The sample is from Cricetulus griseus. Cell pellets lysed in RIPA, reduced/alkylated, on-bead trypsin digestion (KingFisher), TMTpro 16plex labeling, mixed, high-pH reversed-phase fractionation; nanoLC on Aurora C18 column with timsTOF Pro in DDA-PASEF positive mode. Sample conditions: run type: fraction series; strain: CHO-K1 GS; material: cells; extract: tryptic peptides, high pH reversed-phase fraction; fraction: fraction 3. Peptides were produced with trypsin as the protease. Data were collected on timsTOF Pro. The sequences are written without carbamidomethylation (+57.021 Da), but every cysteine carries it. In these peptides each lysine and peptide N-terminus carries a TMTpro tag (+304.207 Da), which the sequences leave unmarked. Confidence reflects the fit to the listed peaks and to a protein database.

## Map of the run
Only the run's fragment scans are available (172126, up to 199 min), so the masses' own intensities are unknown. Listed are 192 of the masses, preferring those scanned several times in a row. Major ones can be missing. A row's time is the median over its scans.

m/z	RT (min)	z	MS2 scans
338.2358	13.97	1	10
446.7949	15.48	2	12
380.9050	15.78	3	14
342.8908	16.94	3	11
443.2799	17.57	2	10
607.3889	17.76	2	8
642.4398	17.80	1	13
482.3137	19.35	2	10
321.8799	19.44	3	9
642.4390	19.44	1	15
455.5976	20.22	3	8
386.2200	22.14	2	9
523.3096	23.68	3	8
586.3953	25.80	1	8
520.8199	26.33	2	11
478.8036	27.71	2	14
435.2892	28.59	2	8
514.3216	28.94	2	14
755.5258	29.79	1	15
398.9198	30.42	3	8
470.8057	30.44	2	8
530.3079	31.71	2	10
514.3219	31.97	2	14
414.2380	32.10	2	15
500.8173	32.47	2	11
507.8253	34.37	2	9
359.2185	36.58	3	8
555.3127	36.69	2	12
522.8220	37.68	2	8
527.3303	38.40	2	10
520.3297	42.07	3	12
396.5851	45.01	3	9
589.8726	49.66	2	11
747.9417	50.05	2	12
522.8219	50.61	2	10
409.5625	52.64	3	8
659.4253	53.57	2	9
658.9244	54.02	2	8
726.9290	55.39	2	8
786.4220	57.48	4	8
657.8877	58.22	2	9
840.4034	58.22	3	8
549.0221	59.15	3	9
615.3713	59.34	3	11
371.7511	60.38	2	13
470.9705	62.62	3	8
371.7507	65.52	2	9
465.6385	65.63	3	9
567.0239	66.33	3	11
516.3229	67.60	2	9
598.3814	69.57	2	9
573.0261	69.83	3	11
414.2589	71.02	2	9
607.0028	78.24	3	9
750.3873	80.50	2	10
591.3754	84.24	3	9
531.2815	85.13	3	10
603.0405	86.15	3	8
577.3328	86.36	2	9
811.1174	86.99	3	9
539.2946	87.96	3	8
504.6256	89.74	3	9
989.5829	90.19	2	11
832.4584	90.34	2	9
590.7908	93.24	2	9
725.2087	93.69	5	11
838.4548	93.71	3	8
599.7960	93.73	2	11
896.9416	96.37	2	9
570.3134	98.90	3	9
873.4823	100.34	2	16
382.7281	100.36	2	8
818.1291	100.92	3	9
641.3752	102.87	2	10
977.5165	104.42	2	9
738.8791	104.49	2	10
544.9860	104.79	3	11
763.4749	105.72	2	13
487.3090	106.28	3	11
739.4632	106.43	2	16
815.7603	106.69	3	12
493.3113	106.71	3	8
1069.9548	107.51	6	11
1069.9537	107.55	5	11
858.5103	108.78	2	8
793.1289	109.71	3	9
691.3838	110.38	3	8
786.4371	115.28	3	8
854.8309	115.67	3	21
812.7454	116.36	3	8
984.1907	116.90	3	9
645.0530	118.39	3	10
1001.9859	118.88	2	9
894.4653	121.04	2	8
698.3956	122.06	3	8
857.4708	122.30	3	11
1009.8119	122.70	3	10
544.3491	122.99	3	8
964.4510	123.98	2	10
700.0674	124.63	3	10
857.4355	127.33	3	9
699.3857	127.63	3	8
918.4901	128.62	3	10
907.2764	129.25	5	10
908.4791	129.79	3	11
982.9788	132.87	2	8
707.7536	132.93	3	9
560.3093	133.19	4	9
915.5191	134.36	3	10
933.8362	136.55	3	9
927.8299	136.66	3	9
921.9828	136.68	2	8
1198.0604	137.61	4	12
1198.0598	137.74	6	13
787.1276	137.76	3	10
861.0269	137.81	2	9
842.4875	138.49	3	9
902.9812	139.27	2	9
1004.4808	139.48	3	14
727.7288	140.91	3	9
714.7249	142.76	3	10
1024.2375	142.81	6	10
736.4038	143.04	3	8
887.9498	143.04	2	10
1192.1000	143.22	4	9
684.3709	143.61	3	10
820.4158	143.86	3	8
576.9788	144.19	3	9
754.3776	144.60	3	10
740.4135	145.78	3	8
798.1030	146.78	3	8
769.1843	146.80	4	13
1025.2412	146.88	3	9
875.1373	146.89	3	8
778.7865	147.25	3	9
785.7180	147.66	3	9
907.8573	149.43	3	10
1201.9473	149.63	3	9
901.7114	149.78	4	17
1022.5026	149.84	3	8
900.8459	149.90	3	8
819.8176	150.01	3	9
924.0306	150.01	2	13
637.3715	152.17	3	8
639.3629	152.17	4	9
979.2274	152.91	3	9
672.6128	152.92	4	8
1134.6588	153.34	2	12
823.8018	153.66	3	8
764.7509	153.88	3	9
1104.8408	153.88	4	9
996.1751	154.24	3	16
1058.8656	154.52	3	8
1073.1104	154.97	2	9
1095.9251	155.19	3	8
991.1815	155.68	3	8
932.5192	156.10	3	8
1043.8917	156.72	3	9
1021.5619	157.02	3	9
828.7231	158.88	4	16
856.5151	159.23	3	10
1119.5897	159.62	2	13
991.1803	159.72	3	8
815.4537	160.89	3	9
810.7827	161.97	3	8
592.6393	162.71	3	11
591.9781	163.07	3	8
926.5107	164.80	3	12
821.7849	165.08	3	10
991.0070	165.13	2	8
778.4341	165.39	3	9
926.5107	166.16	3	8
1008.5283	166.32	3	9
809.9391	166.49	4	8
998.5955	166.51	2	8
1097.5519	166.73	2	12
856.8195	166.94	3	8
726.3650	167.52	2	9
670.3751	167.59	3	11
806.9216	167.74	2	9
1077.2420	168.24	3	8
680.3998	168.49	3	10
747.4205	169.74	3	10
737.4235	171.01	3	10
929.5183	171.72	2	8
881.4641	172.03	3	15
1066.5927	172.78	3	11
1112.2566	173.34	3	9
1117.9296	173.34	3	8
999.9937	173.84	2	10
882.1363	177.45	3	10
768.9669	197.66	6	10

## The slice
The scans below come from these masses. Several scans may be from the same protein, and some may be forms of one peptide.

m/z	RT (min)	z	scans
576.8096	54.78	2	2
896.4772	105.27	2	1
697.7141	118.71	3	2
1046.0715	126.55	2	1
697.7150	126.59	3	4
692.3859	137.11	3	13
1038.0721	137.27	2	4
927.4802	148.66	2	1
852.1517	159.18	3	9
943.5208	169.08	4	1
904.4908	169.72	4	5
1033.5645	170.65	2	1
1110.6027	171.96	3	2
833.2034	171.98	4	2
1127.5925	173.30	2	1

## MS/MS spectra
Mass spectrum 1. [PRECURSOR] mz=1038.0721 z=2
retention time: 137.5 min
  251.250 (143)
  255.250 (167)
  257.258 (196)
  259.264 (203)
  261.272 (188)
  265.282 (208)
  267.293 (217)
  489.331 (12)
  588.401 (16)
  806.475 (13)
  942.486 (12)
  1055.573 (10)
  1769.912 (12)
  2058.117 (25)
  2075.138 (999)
Ion assignments: y6 = 942.486, y7 = 1055.573, b2 = 489.331, b3 = 588.401, b5 = 806.475, precursor = 2075.138
Likeliest peptide: LAVMSVDLGSESMK (prob. 90%)

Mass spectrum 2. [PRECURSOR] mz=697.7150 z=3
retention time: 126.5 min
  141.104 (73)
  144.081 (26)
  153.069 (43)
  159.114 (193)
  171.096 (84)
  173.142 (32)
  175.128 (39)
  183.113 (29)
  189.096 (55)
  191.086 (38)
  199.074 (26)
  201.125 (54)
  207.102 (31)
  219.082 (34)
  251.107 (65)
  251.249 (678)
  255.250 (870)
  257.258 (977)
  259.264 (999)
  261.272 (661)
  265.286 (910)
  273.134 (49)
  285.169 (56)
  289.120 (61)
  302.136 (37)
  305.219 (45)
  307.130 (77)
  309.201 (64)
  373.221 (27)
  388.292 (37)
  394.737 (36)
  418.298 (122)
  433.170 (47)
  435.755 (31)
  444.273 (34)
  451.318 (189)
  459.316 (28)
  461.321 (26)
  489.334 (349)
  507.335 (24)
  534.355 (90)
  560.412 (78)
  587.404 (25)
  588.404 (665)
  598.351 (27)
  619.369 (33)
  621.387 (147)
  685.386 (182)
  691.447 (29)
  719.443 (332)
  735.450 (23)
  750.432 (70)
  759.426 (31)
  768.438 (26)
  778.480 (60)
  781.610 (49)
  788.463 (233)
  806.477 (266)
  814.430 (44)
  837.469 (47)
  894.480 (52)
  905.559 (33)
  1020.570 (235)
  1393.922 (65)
Against scan 1, this peptide measures about 15.99 Da heavier. The peaks in common include that scan's b2, b3 and b5.
Ion assignments: y1 = 451.318, y2 = 598.351, y3 = 685.386, y4 = 814.430, b1 = 418.298, b2 = 489.334, b3 = 588.404, b4 = 719.443, b5 = 806.477, b7 = 1020.570, y2-CH4SO = 534.355, y3-CH4SO = 621.387, y4-CH4SO = 750.432, y6-CH4SO = 894.480, b5-H2O = 788.463, a3 = 560.412, a4 = 691.447, a5 = 778.480, internal SVD = 302.136
Likeliest peptide: LAVMSVDLGSESM(+15.99)K (prob. 99%)

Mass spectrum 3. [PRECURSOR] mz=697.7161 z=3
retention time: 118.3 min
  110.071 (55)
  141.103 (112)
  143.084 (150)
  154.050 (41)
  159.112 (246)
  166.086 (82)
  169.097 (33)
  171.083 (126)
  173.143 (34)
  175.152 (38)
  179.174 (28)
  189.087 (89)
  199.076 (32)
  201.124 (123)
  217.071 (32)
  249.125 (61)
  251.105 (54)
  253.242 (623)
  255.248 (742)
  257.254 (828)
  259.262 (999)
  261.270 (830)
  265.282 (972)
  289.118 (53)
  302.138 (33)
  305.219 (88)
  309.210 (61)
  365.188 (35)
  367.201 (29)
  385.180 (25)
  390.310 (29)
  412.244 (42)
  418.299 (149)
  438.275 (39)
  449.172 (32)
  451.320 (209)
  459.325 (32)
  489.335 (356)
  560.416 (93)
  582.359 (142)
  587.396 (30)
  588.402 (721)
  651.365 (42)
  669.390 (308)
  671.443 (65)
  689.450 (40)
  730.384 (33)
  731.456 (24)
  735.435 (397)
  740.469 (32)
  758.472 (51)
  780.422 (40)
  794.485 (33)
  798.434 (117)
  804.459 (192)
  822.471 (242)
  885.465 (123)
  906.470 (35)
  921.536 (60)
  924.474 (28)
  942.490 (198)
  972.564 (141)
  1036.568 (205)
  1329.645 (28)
The same precursor as scan 2, but 8 min earlier. A modification may sit on another residue here, which would move the fragments between the two sites. The peaks in common include that scan's b1, b2, b3 and y1.
Ion assignments: y1 = 451.320, y2 = 582.359, y3 = 669.390, y4 = 798.434, y5 = 885.465, y6 = 942.490, b1 = 418.299, b2 = 489.335, b3 = 588.402, b4 = 735.435, b5 = 822.471, b6 = 921.536, b7 = 1036.568, y4-H2O = 780.422, y6-H2O = 924.474, b4-CH4SO = 671.443, b5-CH4SO = 758.472, b5-H2O = 804.459, b7-CH4SO = 972.564, a3 = 560.416, internal M(+15.99)SVD = 449.172
Likeliest peptide: LAVM(+15.99)SVDLGSESMK (prob. 99%)

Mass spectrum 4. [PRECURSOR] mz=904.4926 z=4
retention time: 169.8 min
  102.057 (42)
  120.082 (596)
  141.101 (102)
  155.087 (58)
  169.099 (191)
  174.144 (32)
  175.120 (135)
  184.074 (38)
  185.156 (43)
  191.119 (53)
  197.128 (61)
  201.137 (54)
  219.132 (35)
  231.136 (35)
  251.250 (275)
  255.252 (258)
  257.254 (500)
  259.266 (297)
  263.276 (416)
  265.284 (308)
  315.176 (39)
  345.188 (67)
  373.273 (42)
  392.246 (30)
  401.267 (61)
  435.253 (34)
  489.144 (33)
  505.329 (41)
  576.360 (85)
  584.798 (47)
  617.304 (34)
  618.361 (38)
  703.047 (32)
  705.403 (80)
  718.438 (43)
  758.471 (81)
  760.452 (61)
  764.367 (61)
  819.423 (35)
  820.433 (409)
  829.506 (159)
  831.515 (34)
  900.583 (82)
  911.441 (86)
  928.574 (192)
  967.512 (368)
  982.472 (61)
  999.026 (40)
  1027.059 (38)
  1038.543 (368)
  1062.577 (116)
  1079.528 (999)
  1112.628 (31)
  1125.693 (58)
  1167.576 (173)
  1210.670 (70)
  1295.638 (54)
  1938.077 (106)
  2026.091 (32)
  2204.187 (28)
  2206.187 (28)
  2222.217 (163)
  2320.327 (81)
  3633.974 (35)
Ion assignments: y1 = 175.120, y5 = 617.304, y6 = 764.367, y7 = 911.441, y8 = 982.472, y9 = 1079.528, y18 = 2320.327, b1 = 392.246, b2 = 505.329, b3 = 576.360, b4 = 705.403, b5 = 820.433, b6 = 967.512, b7 = 1038.543, b8 = 1167.576, b9 = 1295.638, b12 = 1938.077, b13++ = 1027.059, b14++ = 1062.577, b15-NH3 = 2206.187, b17-NH3++ = 1210.670, internal VP = 197.128, internal KDAV = 718.438, internal PIKD = 758.471, internal PIKDA = 829.506, internal PIKDAV = 928.574, imm(F) = 120.082
Likeliest peptide: SLAEDFAEQPIKDAVITVPAFFNQAER (prob. 99%)

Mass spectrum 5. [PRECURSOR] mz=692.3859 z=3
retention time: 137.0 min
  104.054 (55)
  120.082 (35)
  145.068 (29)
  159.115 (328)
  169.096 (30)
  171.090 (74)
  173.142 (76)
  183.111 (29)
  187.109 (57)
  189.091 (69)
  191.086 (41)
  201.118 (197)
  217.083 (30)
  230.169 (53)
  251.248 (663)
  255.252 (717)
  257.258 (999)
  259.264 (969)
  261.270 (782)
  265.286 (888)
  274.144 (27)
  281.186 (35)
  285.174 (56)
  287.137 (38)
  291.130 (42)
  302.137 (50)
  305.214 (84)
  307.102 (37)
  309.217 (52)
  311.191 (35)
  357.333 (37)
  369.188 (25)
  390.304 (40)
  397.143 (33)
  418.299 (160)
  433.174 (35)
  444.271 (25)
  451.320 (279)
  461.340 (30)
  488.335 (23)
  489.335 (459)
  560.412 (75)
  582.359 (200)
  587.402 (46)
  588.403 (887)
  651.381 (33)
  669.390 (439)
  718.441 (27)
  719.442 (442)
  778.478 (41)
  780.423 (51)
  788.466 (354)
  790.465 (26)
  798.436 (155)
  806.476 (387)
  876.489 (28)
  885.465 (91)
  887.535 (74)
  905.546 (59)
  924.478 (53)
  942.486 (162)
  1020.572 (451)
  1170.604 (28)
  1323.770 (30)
The same neutral mass as scan 1, at another charge. Shared peaks include scan 1's b2, b3, b5 and y6.
Ion assignments: y1 = 451.320, y2 = 582.359, y3 = 669.390, y4 = 798.436, y5 = 885.465, y6 = 942.486, y8 = 1170.604, b1 = 418.299, b2 = 489.335, b3 = 588.403, b4 = 719.442, b5 = 806.476, b6 = 905.546, b7 = 1020.572, y3-H2O = 651.381, y4-H2O = 780.423, y6-H2O = 924.478, b5-H2O = 788.466, b6-H2O = 887.535, a1 = 390.304, a2 = 461.340, a3 = 560.412, a5 = 778.478, internal SV-H2O = 169.096, internal SV = 187.109, internal SE = 217.083, internal SVD = 302.137, internal MSVD = 433.174, imm(M) = 104.054, cleaved tag = 305.214
Likeliest peptide: LAVMSVDLGSESMK (prob. 99%)

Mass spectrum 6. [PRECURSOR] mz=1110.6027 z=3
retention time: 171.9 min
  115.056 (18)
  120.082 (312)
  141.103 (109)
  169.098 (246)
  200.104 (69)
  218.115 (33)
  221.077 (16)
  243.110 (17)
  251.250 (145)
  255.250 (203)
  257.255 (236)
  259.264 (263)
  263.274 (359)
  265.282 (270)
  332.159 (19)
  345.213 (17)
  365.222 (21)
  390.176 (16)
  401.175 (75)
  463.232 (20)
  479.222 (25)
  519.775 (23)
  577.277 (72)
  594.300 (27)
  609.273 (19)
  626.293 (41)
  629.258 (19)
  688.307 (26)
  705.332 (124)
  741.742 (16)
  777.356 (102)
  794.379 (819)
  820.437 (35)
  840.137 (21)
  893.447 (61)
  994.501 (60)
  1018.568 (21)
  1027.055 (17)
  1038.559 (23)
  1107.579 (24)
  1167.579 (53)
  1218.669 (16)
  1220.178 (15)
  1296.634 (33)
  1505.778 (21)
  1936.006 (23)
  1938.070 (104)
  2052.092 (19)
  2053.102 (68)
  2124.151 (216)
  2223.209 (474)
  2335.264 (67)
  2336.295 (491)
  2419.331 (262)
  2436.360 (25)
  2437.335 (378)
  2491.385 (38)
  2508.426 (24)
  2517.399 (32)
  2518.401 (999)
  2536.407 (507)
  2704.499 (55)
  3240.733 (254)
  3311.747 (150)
Relative to scan 4, this peptide measures about 285.16 Da lighter. The peaks in common include that scan's b5, b8, b12 and b13++. Shifted by that mass: that scan's y6 to 479.222 (y4 here), y7 to 626.293 (y5 here), y9 to 794.379 (y7 here).
Ion assignments: y2 = 218.115, y3 = 332.159, y4 = 479.222, y5 = 626.293, y7 = 794.379, y8 = 893.447, y9 = 994.501, y10 = 1107.579, b5 = 820.437, b8 = 1167.579, b11 = 1505.778, b12 = 1938.070, b13 = 2053.102, b13++ = 1027.055, b14 = 2124.151, b15 = 2223.209, b16 = 2336.295, b17 = 2437.335, b18 = 2536.407, b20 = 2704.499, b24 = 3240.733, y2-H2O = 200.104, y5-NH3 = 609.273, y7-NH3 = 777.356, b17-H2O = 2419.331, b18-H2O = 2518.401, a18 = 2508.426, internal PA-CO = 141.103, internal PA = 169.098, internal NQ = 243.110, internal FNQ = 390.176, internal PAFF = 463.232, internal PAFFN = 577.277, internal PAFFNQ = 705.332, imm(F) = 120.082
Likeliest peptide: SLAEDFAEQPIKDAVITVPAFFNQA (prob. 99%)

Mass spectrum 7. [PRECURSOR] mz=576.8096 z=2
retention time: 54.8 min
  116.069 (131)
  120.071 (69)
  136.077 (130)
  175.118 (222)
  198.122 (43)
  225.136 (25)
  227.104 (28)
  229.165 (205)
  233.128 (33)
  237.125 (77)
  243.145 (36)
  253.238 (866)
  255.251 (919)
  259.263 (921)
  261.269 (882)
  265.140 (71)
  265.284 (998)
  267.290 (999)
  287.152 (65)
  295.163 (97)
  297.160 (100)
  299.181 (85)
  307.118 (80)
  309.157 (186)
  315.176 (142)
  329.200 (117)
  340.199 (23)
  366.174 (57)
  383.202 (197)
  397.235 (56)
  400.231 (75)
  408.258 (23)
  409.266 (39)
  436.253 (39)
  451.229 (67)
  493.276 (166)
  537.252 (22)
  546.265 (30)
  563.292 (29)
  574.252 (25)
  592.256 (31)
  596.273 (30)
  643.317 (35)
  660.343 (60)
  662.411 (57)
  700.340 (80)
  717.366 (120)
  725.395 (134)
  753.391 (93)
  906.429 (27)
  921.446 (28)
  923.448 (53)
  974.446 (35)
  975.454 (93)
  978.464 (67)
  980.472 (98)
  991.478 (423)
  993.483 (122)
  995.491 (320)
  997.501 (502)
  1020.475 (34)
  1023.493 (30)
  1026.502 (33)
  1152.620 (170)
Ion assignments: y1 = 175.118, y3 = 400.231, y4 = 563.292, y5 = 660.343, y6 = 717.366, b1 = 436.253, b2 = 493.276, b4 = 753.391, y3-NH3 = 383.202, y4-NH3 = 546.265, y5-NH3 = 643.317, y6-NH3 = 700.340, a1 = 408.258, a4 = 725.395, precursor = 1152.620, imm(Y) = 136.077
Likeliest peptide: MGPYPQR (prob. 90%)

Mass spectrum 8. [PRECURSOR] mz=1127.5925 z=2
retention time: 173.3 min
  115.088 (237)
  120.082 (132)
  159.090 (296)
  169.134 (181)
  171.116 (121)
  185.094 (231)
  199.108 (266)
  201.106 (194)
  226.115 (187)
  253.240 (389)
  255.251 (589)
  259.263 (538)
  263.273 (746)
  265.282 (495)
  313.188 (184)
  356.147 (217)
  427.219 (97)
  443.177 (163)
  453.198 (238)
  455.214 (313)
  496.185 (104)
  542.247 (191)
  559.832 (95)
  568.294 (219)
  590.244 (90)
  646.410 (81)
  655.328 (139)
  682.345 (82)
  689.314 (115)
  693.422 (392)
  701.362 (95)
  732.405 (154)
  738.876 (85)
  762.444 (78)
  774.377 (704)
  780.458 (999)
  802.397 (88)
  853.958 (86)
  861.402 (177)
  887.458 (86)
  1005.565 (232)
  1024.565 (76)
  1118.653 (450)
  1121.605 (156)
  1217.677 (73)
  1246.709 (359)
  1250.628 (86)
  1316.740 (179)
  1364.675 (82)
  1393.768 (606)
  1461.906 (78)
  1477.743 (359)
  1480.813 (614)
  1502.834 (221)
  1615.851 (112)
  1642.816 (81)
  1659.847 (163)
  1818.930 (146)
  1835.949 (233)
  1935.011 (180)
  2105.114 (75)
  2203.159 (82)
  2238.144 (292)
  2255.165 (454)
Ion assignments: y7 = 774.377, y8 = 861.402, b3 = 693.422, b4 = 780.458, b6 = 1005.565, b7 = 1118.653, b8 = 1246.709, b9 = 1393.768, b10 = 1480.813, b13 = 1835.949, b14 = 1935.011, b16 = 2105.114, b4-H2O = 762.444, b13-NH3 = 1818.930, internal PEE = 356.147, internal SPEE = 443.177, internal PEEV = 455.214, internal PEEVL = 568.294, internal PQLQFS = 701.362, imm(F) = 120.082
Likeliest peptide: FQISPQLQFSPEEVLGM (prob. 99%)

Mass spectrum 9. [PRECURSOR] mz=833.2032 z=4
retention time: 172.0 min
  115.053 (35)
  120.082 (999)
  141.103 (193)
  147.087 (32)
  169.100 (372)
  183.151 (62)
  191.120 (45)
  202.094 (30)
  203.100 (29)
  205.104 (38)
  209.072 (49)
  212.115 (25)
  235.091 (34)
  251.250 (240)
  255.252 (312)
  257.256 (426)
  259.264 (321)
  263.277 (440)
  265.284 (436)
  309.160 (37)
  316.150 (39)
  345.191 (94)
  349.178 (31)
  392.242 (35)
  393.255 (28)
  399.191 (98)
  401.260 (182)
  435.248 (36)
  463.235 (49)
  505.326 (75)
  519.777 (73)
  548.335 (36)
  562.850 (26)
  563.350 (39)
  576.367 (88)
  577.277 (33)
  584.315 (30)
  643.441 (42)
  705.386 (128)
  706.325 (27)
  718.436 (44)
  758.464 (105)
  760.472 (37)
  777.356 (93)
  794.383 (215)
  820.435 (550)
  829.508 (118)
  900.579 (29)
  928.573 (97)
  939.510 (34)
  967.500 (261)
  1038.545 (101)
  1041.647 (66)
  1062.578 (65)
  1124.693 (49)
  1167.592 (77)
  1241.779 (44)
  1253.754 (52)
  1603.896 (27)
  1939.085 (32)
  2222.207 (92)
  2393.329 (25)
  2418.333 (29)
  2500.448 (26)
The same neutral mass as scan 6, at another charge and at about the same time. Recurring here: that scan's b5, b8 and y7.
Ion assignments: y7 = 794.383, b1 = 392.242, b2 = 505.326, b3 = 576.367, b5 = 820.435, b6 = 967.500, b7 = 1038.545, b8 = 1167.592, b14++ = 1062.578, y7-NH3 = 777.356, a6 = 939.510, internal PAFF = 463.235, internal PAFFN = 577.277, internal PIK = 643.441, internal KDAV = 718.436, internal PIKDA = 829.508, internal PIKDAV = 928.573, imm(F) = 120.082
Likeliest peptide: SLAEDFAEQPIKDAVITVPAFFNQA (prob. 90%)

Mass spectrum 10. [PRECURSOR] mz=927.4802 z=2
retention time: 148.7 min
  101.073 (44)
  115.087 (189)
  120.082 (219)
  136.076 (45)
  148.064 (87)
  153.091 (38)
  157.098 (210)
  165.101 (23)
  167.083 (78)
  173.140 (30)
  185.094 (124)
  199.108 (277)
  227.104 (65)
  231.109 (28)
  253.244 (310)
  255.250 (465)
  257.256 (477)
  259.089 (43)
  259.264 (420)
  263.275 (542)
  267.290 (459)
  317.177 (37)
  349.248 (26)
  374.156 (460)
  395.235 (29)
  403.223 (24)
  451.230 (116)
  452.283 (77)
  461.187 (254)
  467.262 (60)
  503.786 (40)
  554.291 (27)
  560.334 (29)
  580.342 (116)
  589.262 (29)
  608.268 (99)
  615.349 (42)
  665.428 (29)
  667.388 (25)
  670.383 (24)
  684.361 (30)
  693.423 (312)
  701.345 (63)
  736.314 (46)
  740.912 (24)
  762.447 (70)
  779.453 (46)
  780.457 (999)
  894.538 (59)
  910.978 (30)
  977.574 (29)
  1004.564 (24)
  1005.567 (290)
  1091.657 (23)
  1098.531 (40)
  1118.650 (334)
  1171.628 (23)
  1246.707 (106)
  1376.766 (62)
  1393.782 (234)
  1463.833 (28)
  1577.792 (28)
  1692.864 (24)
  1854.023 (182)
Against scan 8, this peptide measures about 400.22 Da lighter. Recurring here: scan 8's b3, b4, b6, b7, b8 and b9. Shifted by that mass: that scan's y7 to 374.156 (y3 here), y8 to 461.187 (y4 here).
Ion assignments: y3 = 374.156, y4 = 461.187, y6 = 736.314, b1 = 452.283, b2 = 580.342, b3 = 693.423, b4 = 780.457, b6 = 1005.567, b7 = 1118.650, b8 = 1246.707, b9 = 1393.782, y2-H2O = 259.089, b4-H2O = 762.447, b9-NH3 = 1376.766, a3 = 665.428, a6 = 977.574, internal SP-CO = 157.098, internal SP-H2O = 167.083, internal SP = 185.094, internal PE-CO = 199.108, internal PE = 227.104, internal PQLQ = 467.262, imm(F) = 120.082
Likeliest peptide: FQISPQLQFSPEE (prob. 99%)

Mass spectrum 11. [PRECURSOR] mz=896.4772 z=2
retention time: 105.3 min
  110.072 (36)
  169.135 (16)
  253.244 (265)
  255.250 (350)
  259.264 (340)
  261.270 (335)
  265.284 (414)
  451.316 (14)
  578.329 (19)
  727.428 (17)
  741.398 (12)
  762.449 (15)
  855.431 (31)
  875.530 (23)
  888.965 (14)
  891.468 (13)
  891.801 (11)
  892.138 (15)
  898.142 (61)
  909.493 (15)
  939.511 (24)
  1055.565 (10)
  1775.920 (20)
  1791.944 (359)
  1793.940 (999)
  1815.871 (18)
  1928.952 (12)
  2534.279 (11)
Ion assignments: y1 = 451.316, y7 = 1055.565, precursor = 1791.944
Likeliest peptide: MSVDLGSESMK (prob. 60%)

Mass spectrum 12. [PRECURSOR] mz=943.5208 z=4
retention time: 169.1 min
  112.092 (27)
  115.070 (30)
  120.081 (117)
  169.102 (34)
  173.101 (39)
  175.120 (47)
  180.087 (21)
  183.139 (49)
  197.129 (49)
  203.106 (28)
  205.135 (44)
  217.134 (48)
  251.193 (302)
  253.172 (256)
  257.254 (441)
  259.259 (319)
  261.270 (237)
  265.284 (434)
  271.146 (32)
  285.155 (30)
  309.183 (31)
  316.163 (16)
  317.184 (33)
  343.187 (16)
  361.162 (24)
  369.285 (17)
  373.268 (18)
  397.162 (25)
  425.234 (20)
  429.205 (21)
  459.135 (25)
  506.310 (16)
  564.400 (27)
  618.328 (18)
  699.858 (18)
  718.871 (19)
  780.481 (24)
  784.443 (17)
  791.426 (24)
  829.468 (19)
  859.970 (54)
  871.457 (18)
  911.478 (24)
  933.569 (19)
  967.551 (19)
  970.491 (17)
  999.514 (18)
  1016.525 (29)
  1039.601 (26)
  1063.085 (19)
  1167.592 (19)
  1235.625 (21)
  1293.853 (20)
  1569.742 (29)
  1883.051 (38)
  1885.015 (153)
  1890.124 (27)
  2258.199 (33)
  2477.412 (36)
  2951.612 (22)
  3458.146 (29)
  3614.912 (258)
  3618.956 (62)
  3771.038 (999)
Against scan 4, this peptide measures about 156.11 Da heavier. Recurring here: that scan's b8 and y1. Shifted by that mass: that scan's y9 to 1235.625 (y10 here).
Ion assignments: y1 = 175.120, y10 = 1235.625, y10++ = 618.328, y15++ = 859.970, y23 = 2951.612, b8 = 1167.592, precursor = 3771.038, imm(F) = 120.081
Likeliest peptide: SLAEDFAEQPIKDAVITVPAFFNQAERR (prob. 60%)

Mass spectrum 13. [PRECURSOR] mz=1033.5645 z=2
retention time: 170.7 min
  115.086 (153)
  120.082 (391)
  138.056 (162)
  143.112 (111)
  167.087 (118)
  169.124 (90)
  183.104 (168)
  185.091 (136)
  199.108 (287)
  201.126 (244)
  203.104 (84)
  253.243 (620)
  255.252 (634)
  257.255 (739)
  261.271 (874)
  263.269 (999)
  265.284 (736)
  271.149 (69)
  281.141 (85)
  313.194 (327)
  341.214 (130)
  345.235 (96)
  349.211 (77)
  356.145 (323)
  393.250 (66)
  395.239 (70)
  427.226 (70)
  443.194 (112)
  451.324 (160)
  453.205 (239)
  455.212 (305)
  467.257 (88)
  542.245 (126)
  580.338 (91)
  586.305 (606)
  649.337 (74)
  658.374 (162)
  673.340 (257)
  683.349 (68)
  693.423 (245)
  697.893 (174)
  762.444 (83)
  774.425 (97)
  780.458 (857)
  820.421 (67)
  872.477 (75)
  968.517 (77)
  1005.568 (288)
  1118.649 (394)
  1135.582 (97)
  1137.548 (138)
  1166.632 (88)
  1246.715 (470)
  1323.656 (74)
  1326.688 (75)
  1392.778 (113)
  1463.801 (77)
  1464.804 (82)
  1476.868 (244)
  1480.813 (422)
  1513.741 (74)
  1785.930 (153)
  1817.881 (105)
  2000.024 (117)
Against scan 8, this peptide measures about 188.06 Da lighter. Shared peaks include that scan's b3, b4, b6, b7, b8 and b10. Moved by the same mass: that scan's y8 to 673.340 (y6 here).
Ion assignments: y5 = 586.305, y6 = 673.340, y7 = 820.421, b2 = 580.338, b3 = 693.423, b4 = 780.458, b6 = 1005.568, b7 = 1118.649, b8 = 1246.715, b10 = 1480.813, b4-H2O = 762.444, b10-NH3 = 1463.801, internal PEE = 356.145, internal PEEV = 455.212, imm(F) = 120.082, b10-NH3 isotope = 1464.804
Likeliest peptide: FQISPQLQFSPEEVL (prob. 99%)

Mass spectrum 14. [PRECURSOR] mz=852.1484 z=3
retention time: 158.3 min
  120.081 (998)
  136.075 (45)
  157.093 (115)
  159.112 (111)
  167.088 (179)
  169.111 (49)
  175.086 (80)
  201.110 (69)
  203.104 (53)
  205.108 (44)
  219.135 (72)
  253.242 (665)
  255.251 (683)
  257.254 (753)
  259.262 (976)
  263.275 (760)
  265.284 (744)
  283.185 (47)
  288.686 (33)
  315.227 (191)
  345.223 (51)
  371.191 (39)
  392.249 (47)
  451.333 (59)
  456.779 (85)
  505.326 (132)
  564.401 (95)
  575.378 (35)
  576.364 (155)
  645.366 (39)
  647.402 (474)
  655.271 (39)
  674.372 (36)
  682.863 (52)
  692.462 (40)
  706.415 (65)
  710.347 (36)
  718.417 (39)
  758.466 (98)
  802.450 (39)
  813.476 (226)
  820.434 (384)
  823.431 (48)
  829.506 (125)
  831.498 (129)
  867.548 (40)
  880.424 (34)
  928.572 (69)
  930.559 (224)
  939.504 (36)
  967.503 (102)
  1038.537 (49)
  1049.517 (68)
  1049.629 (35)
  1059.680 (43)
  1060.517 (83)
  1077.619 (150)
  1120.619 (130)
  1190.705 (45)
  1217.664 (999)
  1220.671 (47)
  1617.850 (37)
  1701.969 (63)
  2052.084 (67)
Compared with scan 9, the neutral mass is about 775.36 Da lighter. The peaks in common include that scan's b1, b2, b3, b5, b6 and b7.
Ion assignments: y2 = 219.135, b1 = 392.249, b2 = 505.326, b3 = 576.364, b5 = 820.434, b6 = 967.503, b7 = 1038.537, a6 = 939.504, imm(F) = 120.081
Likeliest peptide: SLAEDFAEQPIKDAVITV (prob. 70%)

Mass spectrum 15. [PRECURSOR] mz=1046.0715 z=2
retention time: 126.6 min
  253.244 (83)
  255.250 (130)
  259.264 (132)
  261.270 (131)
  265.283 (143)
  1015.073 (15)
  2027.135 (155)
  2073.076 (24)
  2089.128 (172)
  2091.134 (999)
Ion assignments: precursor = 2091.134
Likeliest peptide: LAVMSVDLGSESM(+15.99)K (prob. 30%) or LAVM(+15.99)SVDLGSESMK (prob. 30%)
The site of the modification is ambiguous.

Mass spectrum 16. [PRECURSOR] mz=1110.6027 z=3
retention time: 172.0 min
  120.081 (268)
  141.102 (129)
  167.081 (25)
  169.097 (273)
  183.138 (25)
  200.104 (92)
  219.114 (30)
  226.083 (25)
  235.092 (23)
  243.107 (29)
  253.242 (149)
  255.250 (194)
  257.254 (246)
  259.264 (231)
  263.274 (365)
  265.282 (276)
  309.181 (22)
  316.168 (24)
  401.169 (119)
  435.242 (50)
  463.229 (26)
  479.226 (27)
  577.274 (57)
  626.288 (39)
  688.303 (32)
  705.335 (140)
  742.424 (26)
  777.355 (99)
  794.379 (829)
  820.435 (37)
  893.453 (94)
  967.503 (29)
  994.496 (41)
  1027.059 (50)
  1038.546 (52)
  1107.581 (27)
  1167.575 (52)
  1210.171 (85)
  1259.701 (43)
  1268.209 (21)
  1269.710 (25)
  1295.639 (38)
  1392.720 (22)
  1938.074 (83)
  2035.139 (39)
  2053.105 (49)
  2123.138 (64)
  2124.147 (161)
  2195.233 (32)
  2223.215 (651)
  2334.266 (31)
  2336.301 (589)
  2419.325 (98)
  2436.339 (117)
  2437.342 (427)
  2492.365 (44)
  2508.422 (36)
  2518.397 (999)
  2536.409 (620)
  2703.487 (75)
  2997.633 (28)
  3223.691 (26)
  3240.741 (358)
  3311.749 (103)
The same precursor as scan 6 and at about the same time. The peaks in common include scan 6's b18, b24, y4, y5, y7, y8, y9 and y10.
Ion assignments: y4 = 479.226, y5 = 626.288, y7 = 794.379, y8 = 893.453, y9 = 994.496, y10 = 1107.581, y16 = 2035.139, b5 = 820.435, b6 = 967.503, b7 = 1038.546, b8 = 1167.575, b9 = 1295.639, b12 = 1938.074, b13 = 2053.105, b13++ = 1027.059, b14 = 2124.147, b15 = 2223.215, b16 = 2336.301, b17 = 2437.342, b18 = 2536.409, b24 = 3240.741, y2-H2O = 200.104, y7-NH3 = 777.355, y20-H2O = 2492.365, b17-H2O = 2419.325, b17-H2O++ = 1210.171, b18-H2O = 2518.397, b24-NH3 = 3223.691, a18 = 2508.422, internal PA-CO = 141.102, internal PA = 169.097, internal FA = 219.114, internal NQ = 243.107, internal PAFFN = 577.274, internal PAFFNQ = 705.335, imm(F) = 120.081
Likeliest peptide: SLAEDFAEQPIKDAVITVPAFFNQA (prob. 99%)

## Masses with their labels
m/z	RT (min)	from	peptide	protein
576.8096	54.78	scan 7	MGPYPQR	a variant or close relative of HYOU1
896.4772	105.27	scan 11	MSVDLGSESMK (uncertain)	HYOU1, if the peptide is right
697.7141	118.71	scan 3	LAVM(+15.99)SVDLGSESMK	HYOU1
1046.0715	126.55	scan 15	LAVMSVDLGSESM(+15.99)K (only a guess)	HYOU1, if the peptide is right
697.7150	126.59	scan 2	LAVMSVDLGSESM(+15.99)K	HYOU1
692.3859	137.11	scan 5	LAVMSVDLGSESMK	HYOU1
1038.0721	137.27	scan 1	LAVMSVDLGSESMK	HYOU1
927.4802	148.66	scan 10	FQISPQLQFSPEE	HYOU1
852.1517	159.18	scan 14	SLAEDFAEQPIKDAVITV (uncertain)	HYOU1, if the peptide is right
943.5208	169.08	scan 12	SLAEDFAEQPIKDAVITVPAFFNQAERR (uncertain)	HYOU1, if the peptide is right
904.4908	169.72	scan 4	SLAEDFAEQPIKDAVITVPAFFNQAER	HYOU1
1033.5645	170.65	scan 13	FQISPQLQFSPEEVL	HYOU1
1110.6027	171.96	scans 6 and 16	SLAEDFAEQPIKDAVITVPAFFNQA	HYOU1
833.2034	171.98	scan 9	SLAEDFAEQPIKDAVITVPAFFNQA	HYOU1
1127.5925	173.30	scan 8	FQISPQLQFSPEEVLGM	HYOU1

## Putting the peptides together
- Scans 1, 2, 3, 4, 5, 6, 7, 8, 9, 10, 13 and 16: 7 peptides of Hypoxia up-regulated protein 1 (HYOU1, Q60432) or of its close relatives. Scans 11, 12, 14 and 15 may belong here too.